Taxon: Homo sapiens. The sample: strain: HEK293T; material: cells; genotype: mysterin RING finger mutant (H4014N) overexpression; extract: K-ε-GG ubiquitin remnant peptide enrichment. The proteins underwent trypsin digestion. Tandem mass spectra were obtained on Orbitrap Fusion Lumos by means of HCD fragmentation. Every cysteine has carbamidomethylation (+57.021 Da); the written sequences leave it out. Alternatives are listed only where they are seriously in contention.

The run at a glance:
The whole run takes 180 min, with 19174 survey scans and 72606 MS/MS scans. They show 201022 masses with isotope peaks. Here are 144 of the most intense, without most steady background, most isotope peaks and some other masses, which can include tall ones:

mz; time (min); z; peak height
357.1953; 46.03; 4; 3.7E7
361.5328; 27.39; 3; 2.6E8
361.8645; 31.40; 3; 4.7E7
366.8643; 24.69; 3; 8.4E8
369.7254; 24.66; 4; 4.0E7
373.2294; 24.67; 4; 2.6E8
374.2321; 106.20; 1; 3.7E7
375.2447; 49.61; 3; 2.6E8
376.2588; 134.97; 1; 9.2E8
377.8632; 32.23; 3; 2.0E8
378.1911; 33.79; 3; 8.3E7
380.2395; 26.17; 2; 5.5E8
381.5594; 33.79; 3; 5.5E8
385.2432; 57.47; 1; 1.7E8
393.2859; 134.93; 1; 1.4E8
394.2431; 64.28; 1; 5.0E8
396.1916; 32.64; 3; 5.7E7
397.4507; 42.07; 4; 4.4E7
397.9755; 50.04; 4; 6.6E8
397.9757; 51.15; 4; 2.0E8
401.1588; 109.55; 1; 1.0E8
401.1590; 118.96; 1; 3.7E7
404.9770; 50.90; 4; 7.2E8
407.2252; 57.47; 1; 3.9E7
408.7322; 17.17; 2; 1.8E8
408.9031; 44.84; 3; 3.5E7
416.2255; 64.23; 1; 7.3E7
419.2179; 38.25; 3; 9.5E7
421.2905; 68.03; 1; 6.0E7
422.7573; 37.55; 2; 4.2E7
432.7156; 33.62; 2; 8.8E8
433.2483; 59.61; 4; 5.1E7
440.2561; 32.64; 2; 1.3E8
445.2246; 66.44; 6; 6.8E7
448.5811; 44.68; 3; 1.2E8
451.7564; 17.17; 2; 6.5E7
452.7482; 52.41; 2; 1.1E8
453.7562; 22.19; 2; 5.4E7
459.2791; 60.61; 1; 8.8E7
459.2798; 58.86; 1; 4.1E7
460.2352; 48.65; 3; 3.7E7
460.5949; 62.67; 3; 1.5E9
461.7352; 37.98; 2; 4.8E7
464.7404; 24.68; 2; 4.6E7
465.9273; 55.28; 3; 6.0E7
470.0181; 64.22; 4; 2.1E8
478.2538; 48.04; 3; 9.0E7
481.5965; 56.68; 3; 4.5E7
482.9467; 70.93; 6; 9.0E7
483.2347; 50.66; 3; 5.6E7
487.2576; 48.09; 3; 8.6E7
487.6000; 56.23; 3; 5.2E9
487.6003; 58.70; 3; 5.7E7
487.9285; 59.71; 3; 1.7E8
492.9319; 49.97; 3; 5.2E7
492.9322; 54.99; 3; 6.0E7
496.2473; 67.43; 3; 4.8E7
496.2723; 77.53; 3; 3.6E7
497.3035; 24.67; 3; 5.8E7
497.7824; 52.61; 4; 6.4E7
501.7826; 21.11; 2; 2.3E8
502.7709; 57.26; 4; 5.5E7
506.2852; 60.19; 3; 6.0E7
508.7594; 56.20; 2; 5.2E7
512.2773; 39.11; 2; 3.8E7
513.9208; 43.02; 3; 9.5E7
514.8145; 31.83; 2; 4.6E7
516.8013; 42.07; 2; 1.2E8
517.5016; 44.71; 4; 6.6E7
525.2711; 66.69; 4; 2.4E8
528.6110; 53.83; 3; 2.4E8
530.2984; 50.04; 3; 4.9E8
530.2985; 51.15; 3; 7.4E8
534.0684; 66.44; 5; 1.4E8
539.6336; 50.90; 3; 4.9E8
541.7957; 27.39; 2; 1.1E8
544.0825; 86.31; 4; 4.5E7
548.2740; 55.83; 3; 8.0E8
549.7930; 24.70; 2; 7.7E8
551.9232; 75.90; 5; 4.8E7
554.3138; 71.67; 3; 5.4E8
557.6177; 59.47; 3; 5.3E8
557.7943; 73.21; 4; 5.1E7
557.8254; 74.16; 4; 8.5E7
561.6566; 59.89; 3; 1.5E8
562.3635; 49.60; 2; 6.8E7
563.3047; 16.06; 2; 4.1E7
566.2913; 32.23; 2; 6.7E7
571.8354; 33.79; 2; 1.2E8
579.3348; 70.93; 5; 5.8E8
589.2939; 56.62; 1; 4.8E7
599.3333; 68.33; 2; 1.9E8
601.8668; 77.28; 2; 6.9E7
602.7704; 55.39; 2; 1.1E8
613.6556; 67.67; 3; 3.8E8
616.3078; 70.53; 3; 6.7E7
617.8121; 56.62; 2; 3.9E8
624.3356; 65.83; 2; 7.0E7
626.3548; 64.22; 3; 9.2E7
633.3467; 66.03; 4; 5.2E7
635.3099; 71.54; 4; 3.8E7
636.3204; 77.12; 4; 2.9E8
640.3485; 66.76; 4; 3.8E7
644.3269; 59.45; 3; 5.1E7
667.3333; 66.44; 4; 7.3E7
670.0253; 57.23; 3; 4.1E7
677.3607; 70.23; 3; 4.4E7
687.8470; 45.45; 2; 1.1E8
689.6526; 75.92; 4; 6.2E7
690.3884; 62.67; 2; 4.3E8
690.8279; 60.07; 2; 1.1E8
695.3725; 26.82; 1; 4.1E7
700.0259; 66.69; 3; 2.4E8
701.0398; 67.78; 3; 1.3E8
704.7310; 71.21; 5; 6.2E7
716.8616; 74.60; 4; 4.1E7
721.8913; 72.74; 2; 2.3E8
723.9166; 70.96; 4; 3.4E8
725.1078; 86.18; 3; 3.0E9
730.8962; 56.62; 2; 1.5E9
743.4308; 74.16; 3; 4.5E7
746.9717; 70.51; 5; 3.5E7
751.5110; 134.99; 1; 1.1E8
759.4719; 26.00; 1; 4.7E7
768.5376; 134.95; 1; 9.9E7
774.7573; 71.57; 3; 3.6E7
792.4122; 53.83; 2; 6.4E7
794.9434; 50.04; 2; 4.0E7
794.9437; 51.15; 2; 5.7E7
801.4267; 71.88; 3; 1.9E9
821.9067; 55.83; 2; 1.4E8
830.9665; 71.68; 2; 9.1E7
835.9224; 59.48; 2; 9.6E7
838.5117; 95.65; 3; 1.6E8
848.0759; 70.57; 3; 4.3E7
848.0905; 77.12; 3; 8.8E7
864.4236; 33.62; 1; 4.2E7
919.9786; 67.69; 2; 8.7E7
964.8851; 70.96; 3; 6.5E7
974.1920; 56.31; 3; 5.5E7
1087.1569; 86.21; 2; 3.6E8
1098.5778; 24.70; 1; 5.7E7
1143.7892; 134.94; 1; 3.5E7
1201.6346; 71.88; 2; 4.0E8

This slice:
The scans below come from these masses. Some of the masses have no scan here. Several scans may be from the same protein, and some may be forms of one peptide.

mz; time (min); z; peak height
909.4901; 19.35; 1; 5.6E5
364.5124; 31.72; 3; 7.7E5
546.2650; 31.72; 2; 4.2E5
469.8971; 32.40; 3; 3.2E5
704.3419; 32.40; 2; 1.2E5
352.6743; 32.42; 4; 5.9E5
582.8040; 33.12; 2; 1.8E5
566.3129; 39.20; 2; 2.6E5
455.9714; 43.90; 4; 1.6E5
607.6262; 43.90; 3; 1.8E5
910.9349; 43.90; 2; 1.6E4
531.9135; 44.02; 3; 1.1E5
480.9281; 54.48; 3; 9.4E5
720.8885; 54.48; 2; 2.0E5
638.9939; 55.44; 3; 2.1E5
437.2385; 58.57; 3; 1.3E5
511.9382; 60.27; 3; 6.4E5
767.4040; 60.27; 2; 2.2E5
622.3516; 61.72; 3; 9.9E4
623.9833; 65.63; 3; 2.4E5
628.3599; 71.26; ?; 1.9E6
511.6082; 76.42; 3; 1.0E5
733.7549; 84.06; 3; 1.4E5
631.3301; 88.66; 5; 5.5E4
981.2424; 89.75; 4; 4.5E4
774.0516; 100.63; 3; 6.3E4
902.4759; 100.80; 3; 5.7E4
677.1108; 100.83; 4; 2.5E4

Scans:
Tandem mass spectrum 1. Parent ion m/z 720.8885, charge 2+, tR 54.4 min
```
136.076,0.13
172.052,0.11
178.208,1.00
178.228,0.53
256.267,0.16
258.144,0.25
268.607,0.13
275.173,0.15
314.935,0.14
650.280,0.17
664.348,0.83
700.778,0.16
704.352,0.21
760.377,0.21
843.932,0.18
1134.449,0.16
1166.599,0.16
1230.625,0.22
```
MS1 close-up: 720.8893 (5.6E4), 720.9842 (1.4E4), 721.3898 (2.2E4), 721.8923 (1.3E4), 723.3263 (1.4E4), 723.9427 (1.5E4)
Interpretation: LPDLK(+114.04)DAEAVQK - 0.90
Matched peaks: 258.144 y2-NH3+, 275.173 y2+, 664.348 y11++, 760.377 y7+, 1166.599 b10+, 1230.625 y10+

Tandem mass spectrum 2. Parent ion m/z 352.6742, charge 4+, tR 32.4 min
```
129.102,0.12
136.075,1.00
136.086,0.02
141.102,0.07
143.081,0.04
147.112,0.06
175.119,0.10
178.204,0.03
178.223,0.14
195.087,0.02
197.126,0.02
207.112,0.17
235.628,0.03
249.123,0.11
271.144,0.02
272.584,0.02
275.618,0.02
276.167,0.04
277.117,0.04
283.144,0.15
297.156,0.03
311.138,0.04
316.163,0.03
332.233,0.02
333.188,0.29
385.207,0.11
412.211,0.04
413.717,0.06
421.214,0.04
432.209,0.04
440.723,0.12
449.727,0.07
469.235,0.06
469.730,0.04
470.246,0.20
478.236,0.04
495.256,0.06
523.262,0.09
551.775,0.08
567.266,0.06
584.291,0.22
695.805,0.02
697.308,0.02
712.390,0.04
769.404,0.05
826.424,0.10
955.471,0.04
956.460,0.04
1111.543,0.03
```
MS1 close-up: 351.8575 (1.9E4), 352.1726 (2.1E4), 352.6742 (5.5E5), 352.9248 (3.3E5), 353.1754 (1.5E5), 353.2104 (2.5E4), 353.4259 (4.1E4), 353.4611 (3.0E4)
Interpretation: AAYFEK(+114.04)NHGTR - 0.99
Matched peaks: 136.075 Imm-Y, 143.081 b2+, 175.119 y1+, 195.087 int. HG, 235.628 y4++, 249.123 int. FE-CO, 276.167 y2+, 277.117 int. FE, 283.144 int. YF-CO, 311.138 int. YF, 316.163 y3-NH3+, 333.188 y3+, 413.717 y6++, 469.235 y7-H2O++, 470.246 y4+, 478.236 y7++, 551.775 y8++, 567.266 y5-NH3+, 584.291 y5+, 826.424 y6+, 955.471 y7+

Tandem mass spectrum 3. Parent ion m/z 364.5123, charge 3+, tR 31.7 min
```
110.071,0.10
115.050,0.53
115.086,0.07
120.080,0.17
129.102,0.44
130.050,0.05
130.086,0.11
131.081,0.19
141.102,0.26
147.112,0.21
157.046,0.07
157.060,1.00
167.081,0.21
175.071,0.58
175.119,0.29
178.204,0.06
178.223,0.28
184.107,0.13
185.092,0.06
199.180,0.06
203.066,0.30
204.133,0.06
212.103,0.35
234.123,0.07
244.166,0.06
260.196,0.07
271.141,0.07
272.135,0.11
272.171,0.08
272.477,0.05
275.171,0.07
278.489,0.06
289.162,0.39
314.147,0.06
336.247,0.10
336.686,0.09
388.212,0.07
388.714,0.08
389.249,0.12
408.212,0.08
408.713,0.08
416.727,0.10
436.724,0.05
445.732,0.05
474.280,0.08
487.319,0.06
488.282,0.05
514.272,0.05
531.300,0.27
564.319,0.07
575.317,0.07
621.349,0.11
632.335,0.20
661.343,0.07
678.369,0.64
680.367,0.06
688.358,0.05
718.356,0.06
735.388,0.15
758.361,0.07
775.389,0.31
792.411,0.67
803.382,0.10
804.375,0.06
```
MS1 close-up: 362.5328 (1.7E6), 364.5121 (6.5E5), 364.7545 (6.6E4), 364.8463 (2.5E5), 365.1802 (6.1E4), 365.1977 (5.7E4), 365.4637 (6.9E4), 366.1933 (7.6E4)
Interpretation: SDPNFK(+114.04)NR - 0.99
Matched peaks: 120.080 Imm-F, 175.071 a2+, 175.119 y1+, 203.066 b2+, 272.135 y2-NH3+, 289.162 y2+, 436.724 y6-NH3++, 514.272 y3-NH3+, 531.300 y3+, 661.343 y4-NH3+, 678.369 y4+, 775.389 y5-NH3+, 792.411 y5+

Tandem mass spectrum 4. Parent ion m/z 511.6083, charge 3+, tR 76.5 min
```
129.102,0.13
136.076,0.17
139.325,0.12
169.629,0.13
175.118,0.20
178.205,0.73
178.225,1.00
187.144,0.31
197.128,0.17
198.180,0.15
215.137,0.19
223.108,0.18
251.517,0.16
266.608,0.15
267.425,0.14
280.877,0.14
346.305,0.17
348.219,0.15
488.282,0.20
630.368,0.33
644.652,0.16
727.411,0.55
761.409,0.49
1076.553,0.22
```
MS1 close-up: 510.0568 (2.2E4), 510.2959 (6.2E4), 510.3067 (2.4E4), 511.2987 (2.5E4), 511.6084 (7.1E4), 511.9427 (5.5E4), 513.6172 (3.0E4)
Interpretation: ELTIDSIMNK(+114.04)VR - 0.90
Matched peaks: 175.118 y1+, 215.137 a2+, 630.368 y4+, 761.409 y5+, 1076.553 y8+

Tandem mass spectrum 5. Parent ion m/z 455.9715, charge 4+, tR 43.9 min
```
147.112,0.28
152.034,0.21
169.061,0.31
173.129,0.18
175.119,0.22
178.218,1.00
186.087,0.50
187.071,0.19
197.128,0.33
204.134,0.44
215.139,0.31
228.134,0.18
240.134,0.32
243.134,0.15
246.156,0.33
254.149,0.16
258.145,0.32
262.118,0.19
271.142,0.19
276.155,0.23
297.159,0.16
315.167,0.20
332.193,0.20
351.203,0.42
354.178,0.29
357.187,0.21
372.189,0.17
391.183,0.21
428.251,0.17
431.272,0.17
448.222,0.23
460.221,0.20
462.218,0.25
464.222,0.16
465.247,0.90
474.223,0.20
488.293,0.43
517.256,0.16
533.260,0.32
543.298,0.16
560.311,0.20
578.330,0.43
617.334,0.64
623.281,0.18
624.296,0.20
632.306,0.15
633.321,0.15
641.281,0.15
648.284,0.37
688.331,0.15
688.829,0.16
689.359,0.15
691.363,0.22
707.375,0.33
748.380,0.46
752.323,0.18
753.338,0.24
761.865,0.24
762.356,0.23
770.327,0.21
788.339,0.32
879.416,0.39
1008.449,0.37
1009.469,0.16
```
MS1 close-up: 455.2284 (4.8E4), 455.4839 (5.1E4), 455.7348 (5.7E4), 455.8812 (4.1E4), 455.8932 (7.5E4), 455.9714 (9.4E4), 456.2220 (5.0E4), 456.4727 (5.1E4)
Interpretation: GQIEEQKEMMEK(+114.04)AR - 0.99
Matched peaks: 169.061 b2-NH3+, 175.119 y1+, 186.087 b2+, 246.156 y2+, 488.293 y3+, 617.334 y4+, 624.296 y9-NH3++, 688.331 y10-H2O++, 688.829 y10-H2O++ isotope, 748.380 y5+, 753.338 y11-NH3++, 879.416 y6+, 1008.449 y7+

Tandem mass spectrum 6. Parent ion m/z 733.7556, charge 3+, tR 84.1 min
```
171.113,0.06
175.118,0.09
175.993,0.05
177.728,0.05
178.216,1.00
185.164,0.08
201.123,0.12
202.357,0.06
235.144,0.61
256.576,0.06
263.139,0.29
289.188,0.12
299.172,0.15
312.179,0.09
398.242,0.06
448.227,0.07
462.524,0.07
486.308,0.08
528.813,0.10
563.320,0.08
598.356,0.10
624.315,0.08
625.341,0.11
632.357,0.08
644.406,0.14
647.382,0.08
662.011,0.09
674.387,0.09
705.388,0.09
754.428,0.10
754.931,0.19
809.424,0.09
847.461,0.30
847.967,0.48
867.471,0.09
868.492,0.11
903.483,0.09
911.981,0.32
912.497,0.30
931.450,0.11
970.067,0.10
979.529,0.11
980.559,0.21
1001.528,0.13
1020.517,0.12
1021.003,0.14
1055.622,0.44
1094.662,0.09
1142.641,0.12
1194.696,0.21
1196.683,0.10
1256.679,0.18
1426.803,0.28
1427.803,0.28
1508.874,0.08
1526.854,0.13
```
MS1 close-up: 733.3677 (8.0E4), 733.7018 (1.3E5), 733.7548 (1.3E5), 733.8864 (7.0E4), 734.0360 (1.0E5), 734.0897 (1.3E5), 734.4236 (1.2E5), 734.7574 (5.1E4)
Interpretation: YVLGQLVGLNSPNSILK(+114.04)AAK - 0.85
Matched peaks: 201.123 y2-NH3+, 235.144 a2+, 263.139 b2+, 289.188 y3+, 299.172 int. LGQ, 398.242 int. VLGQ, 563.320 y10-NH3++, 644.406 y5+, 674.387 b6+, 705.388 y13-NH3++, 754.428 y14-H2O++, 754.931 y14-NH3++, 1055.622 y9+, 1142.641 y10+, 1256.679 y11+, 1426.803 y13+, 1427.803 y13+ isotope

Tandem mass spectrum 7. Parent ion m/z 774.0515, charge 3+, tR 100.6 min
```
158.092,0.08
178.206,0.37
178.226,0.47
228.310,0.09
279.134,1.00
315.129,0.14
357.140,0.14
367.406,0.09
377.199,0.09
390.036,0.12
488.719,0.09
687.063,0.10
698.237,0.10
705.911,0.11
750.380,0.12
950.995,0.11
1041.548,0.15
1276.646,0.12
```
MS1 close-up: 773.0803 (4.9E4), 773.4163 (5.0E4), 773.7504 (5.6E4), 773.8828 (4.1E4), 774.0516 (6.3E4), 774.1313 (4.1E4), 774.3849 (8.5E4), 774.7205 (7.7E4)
Interpretation: not identified

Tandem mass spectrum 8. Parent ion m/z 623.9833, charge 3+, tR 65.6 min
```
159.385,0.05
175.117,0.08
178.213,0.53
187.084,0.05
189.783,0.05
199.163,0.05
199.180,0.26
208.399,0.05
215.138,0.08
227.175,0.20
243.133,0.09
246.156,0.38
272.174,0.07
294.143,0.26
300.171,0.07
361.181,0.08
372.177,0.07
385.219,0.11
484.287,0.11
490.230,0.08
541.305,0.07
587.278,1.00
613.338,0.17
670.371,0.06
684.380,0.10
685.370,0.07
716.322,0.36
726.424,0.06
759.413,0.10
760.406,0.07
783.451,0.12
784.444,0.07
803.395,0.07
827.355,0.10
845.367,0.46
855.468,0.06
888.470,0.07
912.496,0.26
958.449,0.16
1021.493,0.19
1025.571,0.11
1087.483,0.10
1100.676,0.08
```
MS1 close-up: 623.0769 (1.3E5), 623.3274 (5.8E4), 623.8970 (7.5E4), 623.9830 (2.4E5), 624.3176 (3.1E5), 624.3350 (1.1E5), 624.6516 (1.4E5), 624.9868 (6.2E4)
Interpretation: LWK(+114.04)AAVELEEPEDAR - 0.99
Matched peaks: 175.117 y1+, 215.138 int. EL-CO, 243.133 int. EL, 246.156 y2+, 272.174 a2+, 294.143 y5++, 300.171 b2+, 361.181 y3+, 372.177 int. ELE, 385.219 int. K(+114.04)AA, 484.287 int. K(+114.04)AAV, 490.230 y4+, 587.278 y5+, 613.338 b4+, 684.380 b5+, 716.322 y6+, 783.451 b6+, 827.355 y7-H2O+, 845.367 y7+, 912.496 b7+, 958.449 y8+, 1025.571 b8+, 1087.483 y9+

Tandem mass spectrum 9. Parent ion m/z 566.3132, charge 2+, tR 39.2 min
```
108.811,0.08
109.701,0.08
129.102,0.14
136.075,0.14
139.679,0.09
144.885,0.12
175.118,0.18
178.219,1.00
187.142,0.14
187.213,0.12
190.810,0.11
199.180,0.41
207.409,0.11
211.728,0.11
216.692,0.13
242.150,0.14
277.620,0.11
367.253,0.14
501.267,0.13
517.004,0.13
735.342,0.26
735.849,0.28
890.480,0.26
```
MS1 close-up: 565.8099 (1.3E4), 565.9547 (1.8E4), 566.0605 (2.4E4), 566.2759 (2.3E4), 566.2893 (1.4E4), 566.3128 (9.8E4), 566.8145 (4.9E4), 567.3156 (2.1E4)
Interpretation: no peptide assigned

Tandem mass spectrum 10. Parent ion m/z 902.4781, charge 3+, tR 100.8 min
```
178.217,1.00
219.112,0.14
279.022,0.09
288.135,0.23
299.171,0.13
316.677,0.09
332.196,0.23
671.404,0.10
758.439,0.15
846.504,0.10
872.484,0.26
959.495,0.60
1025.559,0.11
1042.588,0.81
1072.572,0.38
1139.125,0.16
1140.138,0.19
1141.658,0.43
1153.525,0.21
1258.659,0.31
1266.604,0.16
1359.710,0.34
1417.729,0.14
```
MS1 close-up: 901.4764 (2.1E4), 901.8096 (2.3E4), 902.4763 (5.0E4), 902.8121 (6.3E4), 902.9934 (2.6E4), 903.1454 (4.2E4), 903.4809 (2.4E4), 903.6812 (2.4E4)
Interpretation: GTTEEMK(+114.04)YVLGQLVGLNSPNSILK - 0.90
Matched peaks: 299.171 int. LGQ, 671.404 y6+, 758.439 y7+, 872.484 y8+, 1025.559 y10-NH3+, 1042.588 y10+, 1141.658 y11+, 1153.525 b9+, 1266.604 b10+

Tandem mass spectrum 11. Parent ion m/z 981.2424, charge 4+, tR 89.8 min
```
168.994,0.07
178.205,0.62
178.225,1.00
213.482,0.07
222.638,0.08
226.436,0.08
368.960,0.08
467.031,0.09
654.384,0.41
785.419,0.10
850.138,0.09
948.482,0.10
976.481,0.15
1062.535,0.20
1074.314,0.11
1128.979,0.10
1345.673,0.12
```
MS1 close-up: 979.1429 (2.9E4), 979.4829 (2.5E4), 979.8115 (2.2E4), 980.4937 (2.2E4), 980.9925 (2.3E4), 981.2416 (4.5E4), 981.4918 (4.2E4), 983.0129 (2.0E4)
Interpretation: LIDFGIANQMQPDTTSVVK(+114.04)DSQVGTVNYMPPEAIK with an M+1 precursor - 0.60
Matched peaks: 654.384 y6+, 785.419 y7+, 948.482 y8+, 976.481 precursor-H2O++++, 1062.535 y9+, 1345.673 y24++

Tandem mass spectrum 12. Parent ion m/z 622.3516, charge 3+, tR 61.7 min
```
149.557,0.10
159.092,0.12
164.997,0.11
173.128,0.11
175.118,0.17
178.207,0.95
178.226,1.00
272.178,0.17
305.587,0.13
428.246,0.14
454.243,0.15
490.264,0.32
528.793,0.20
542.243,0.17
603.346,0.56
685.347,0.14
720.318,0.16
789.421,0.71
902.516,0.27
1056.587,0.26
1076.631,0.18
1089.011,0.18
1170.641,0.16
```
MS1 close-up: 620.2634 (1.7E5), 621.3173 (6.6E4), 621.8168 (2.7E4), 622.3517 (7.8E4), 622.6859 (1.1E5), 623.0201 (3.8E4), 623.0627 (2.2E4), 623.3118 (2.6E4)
Interpretation: LK(+114.04)NPKNPGLWLESVR - 0.55; alternatively LKNPK(+114.04)NPGLWLESVR - 0.45
The fragments leave the site open.
Matched peaks for the leading candidate: 159.092 Imm-W, 175.118 y1+, 454.243 int. K(+114.04)NP, 490.264 y4+, 528.793 y9++, 603.346 y5+, 789.421 y6+, 902.516 y7+, 1056.587 y9+, 1076.631 b9+, 1170.641 y10+

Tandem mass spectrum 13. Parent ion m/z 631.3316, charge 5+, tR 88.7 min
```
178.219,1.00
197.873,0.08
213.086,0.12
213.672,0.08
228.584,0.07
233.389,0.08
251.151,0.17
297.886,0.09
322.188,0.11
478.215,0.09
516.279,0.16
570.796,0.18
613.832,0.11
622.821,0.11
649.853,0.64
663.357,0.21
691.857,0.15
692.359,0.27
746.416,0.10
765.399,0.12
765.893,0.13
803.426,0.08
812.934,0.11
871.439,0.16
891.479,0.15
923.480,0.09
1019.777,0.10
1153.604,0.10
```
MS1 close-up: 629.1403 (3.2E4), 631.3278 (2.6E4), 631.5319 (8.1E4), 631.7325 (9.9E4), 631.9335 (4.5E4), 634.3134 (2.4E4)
Interpretation: LHAIIDPNHEIEFPDIPEK(+114.04)DLQDVLK - 0.70; alternatively LHAIIDPNHEIEFPDIPEKDLQDVLK(+114.04) - 0.15
The fragments leave the site open.
Matched peaks for the leading candidate: 251.151 b2+, 322.188 b3+, 570.796 b10++, 649.853 y10++, 691.857 b12++, 765.399 b13++, 803.426 y13-H2O++, 871.439 b15++

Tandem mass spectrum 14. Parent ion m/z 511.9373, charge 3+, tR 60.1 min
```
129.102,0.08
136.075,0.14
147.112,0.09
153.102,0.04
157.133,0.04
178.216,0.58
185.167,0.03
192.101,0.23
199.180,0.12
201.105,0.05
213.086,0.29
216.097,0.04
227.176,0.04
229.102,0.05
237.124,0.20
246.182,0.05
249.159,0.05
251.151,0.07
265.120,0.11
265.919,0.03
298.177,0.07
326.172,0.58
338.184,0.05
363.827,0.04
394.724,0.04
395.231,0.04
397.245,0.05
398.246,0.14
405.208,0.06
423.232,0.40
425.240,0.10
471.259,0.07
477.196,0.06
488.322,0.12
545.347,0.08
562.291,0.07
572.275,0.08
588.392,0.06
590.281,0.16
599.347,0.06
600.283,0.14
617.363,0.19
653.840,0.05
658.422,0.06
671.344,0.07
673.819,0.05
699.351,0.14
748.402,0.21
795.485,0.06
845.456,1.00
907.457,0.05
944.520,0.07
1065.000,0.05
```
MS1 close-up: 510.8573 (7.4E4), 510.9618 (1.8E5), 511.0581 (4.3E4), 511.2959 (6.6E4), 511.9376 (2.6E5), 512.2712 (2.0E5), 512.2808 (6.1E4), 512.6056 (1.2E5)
Interpretation: YTPDIVPMEK(+114.04)VK - 0.99
Matched peaks: 129.102 y1-H2O+, 136.075 Imm-Y, 147.112 y1+, 201.105 int. PM-CO, 213.086 int. PD, 229.102 int. PM, 237.124 a2+, 246.182 y2+, 265.120 b2+, 326.172 int. PDI, 423.232 y6++, 425.240 int. PDIV, 471.259 int. EK(+114.04)V, 477.196 b4+, 488.322 y3+, 562.291 a5+, 572.275 b5-H2O+, 590.281 b5+, 599.347 y4-H2O+, 600.283 int. PMEK(+114.04), 617.363 y4+, 671.344 b6-H2O+, 699.351 int. PMEK(+114.04)V, 748.402 y5+, 845.456 y6+, 944.520 y7+

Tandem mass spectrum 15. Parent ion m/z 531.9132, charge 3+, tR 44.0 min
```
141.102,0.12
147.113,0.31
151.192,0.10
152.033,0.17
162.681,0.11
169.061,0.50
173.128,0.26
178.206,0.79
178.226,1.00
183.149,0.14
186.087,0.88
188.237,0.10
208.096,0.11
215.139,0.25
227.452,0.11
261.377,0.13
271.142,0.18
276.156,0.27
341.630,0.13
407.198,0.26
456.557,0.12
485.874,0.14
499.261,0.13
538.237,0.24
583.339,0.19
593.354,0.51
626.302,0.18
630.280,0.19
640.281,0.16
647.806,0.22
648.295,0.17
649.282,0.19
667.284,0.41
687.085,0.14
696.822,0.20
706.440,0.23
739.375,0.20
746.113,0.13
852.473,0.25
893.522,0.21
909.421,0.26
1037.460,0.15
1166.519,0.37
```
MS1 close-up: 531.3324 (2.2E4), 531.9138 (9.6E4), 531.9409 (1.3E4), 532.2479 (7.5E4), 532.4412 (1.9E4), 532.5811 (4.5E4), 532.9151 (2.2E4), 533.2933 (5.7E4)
Interpretation: GQIEEQK(+114.04)EMMEK - 0.99
Matched peaks: 147.113 y1+, 169.061 b2-NH3+, 186.087 b2+, 276.156 y2+, 407.198 y3+, 538.237 y4+, 648.295 y9++, 667.284 y5+, 909.421 y6+, 1166.519 y8+

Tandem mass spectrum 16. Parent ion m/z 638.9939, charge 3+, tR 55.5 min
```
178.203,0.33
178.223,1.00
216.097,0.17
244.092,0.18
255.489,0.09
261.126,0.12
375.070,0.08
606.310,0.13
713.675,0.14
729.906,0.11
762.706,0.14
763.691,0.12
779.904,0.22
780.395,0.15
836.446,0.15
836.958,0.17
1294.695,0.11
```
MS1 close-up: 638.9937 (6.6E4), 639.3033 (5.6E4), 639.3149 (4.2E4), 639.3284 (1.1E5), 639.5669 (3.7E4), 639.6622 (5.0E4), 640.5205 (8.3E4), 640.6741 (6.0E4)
Interpretation: NEIAYLNK(+114.04)LQQHSDK - 0.50; alternatively NEIAYLNKLQQHSDK(+114.04) - 0.05
The fragments leave the site open.
Matched peaks for the leading candidate: 216.097 a2+, 244.092 b2+, 606.310 y9++, 779.904 y12++, 836.446 y13++

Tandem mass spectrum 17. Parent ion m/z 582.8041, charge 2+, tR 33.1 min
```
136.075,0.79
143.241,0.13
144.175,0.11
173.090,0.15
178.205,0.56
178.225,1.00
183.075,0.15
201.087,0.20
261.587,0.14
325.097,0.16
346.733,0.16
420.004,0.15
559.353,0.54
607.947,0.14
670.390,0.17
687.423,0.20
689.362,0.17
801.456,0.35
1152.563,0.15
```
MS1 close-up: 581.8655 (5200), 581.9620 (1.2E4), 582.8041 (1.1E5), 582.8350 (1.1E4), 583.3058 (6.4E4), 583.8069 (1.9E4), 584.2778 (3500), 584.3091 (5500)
Interpretation: EAYNQGLK(+114.04)K - 0.70; alternatively EAYNQGLKK(+114.04) - 0.30
The fragments leave the site open.
Matched peaks for the leading candidate: 136.075 Imm-Y, 173.090 a2+, 183.075 b2-H2O+, 201.087 b2+, 559.353 y4+, 670.390 y5-NH3+, 687.423 y5+, 801.456 y6+

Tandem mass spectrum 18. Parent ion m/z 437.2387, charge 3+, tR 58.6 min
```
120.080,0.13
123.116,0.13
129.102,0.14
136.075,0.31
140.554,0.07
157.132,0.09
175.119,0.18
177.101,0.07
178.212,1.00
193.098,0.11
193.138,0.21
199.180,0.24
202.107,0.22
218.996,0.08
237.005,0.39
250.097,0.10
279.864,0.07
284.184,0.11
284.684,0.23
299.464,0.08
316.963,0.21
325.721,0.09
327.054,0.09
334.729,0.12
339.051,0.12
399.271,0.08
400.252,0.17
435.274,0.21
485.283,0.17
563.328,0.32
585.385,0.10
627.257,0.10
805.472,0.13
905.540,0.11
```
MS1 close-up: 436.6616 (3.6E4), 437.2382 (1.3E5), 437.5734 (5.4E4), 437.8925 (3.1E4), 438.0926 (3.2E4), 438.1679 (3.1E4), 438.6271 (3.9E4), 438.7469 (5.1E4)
Interpretation: AGYNVK(+114.04)QLFR - 0.90
Matched peaks: 120.080 Imm-F, 136.075 Imm-Y, 175.119 y1+, 435.274 y3+, 563.328 y4+, 805.472 y5+

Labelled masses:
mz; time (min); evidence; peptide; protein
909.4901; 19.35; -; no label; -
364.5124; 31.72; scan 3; SDPNFK(+114.04)NR; TOMM20
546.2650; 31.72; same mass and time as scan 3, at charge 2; SDPNFK(+114.04)NR; TOMM20
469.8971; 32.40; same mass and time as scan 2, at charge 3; AAYFEK(+114.04)NHGTR; PRPF6
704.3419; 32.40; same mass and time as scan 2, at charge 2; AAYFEK(+114.04)NHGTR; PRPF6
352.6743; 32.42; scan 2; AAYFEK(+114.04)NHGTR; PRPF6
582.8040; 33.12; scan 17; EAYNQGLK(+114.04)K (site uncertain); PRPF6
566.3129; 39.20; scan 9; no label; -
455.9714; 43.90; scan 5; GQIEEQKEMMEK(+114.04)AR; PRPF6
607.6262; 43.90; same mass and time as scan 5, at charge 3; GQIEEQKEMMEK(+114.04)AR; PRPF6
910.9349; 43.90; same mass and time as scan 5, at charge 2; GQIEEQKEMMEK(+114.04)AR; PRPF6
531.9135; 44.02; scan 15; GQIEEQK(+114.04)EMMEK; PRPF6
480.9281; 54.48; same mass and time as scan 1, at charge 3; LPDLK(+114.04)DAEAVQK; TOMM20
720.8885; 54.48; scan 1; LPDLK(+114.04)DAEAVQK; TOMM20
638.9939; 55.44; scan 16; NEIAYLNK(+114.04)LQQHSDK (uncertain); TTK, if the peptide is right
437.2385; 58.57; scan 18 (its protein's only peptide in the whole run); AGYNVK(+114.04)QLFR; RAB6A (or a close relative) (rests on one peptide)
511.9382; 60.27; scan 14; YTPDIVPMEK(+114.04)VK; MIOS
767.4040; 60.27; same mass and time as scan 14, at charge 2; YTPDIVPMEK(+114.04)VK; MIOS
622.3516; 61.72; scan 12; LK(+114.04)NPKNPGLWLESVR (site uncertain); PRPF6
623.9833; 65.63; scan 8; LWK(+114.04)AAVELEEPEDAR; PRPF6
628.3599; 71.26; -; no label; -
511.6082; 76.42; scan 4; ELTIDSIMNK(+114.04)VR; TTK
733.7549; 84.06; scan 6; YVLGQLVGLNSPNSILK(+114.04)AAK; TTK
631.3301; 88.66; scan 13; LHAIIDPNHEIEFPDIPEK(+114.04)DLQDVLK (site uncertain); TTK
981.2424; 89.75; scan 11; LIDFGIANQMQPDTTSVVK(+114.04)DSQVGTVNYMPPEAIK with an M+1 precursor (uncertain); TTK, if the peptide is right
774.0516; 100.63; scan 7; no label; -
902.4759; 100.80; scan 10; GTTEEMK(+114.04)YVLGQLVGLNSPNSILK; TTK
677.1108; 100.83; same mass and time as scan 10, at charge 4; GTTEEMK(+114.04)YVLGQLVGLNSPNSILK; TTK

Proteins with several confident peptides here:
- Scans 1 and 3: 2 peptides of Mitochondrial import receptor subunit TOM20 homolog (TOMM20, Q15388). These scans cover residues 30-37 and 57-68 of its 145 residues.
- Scans 2, 5, 8, 12, 15 and 17: 6 peptides of Pre-mRNA-processing factor 6 (PRPF6, O94906). These scans cover residues 406-420, 580-590, 716-738 and 771-785 of its 941 residues.
- Scans 4, 6, 10 and 13: 4 peptides of Dual specificity protein kinase TTK (TTK, P33981). These scans cover residues 10-21, 744-769 and 804-830 of its 857 residues. Scans 11 and 16 may belong here too.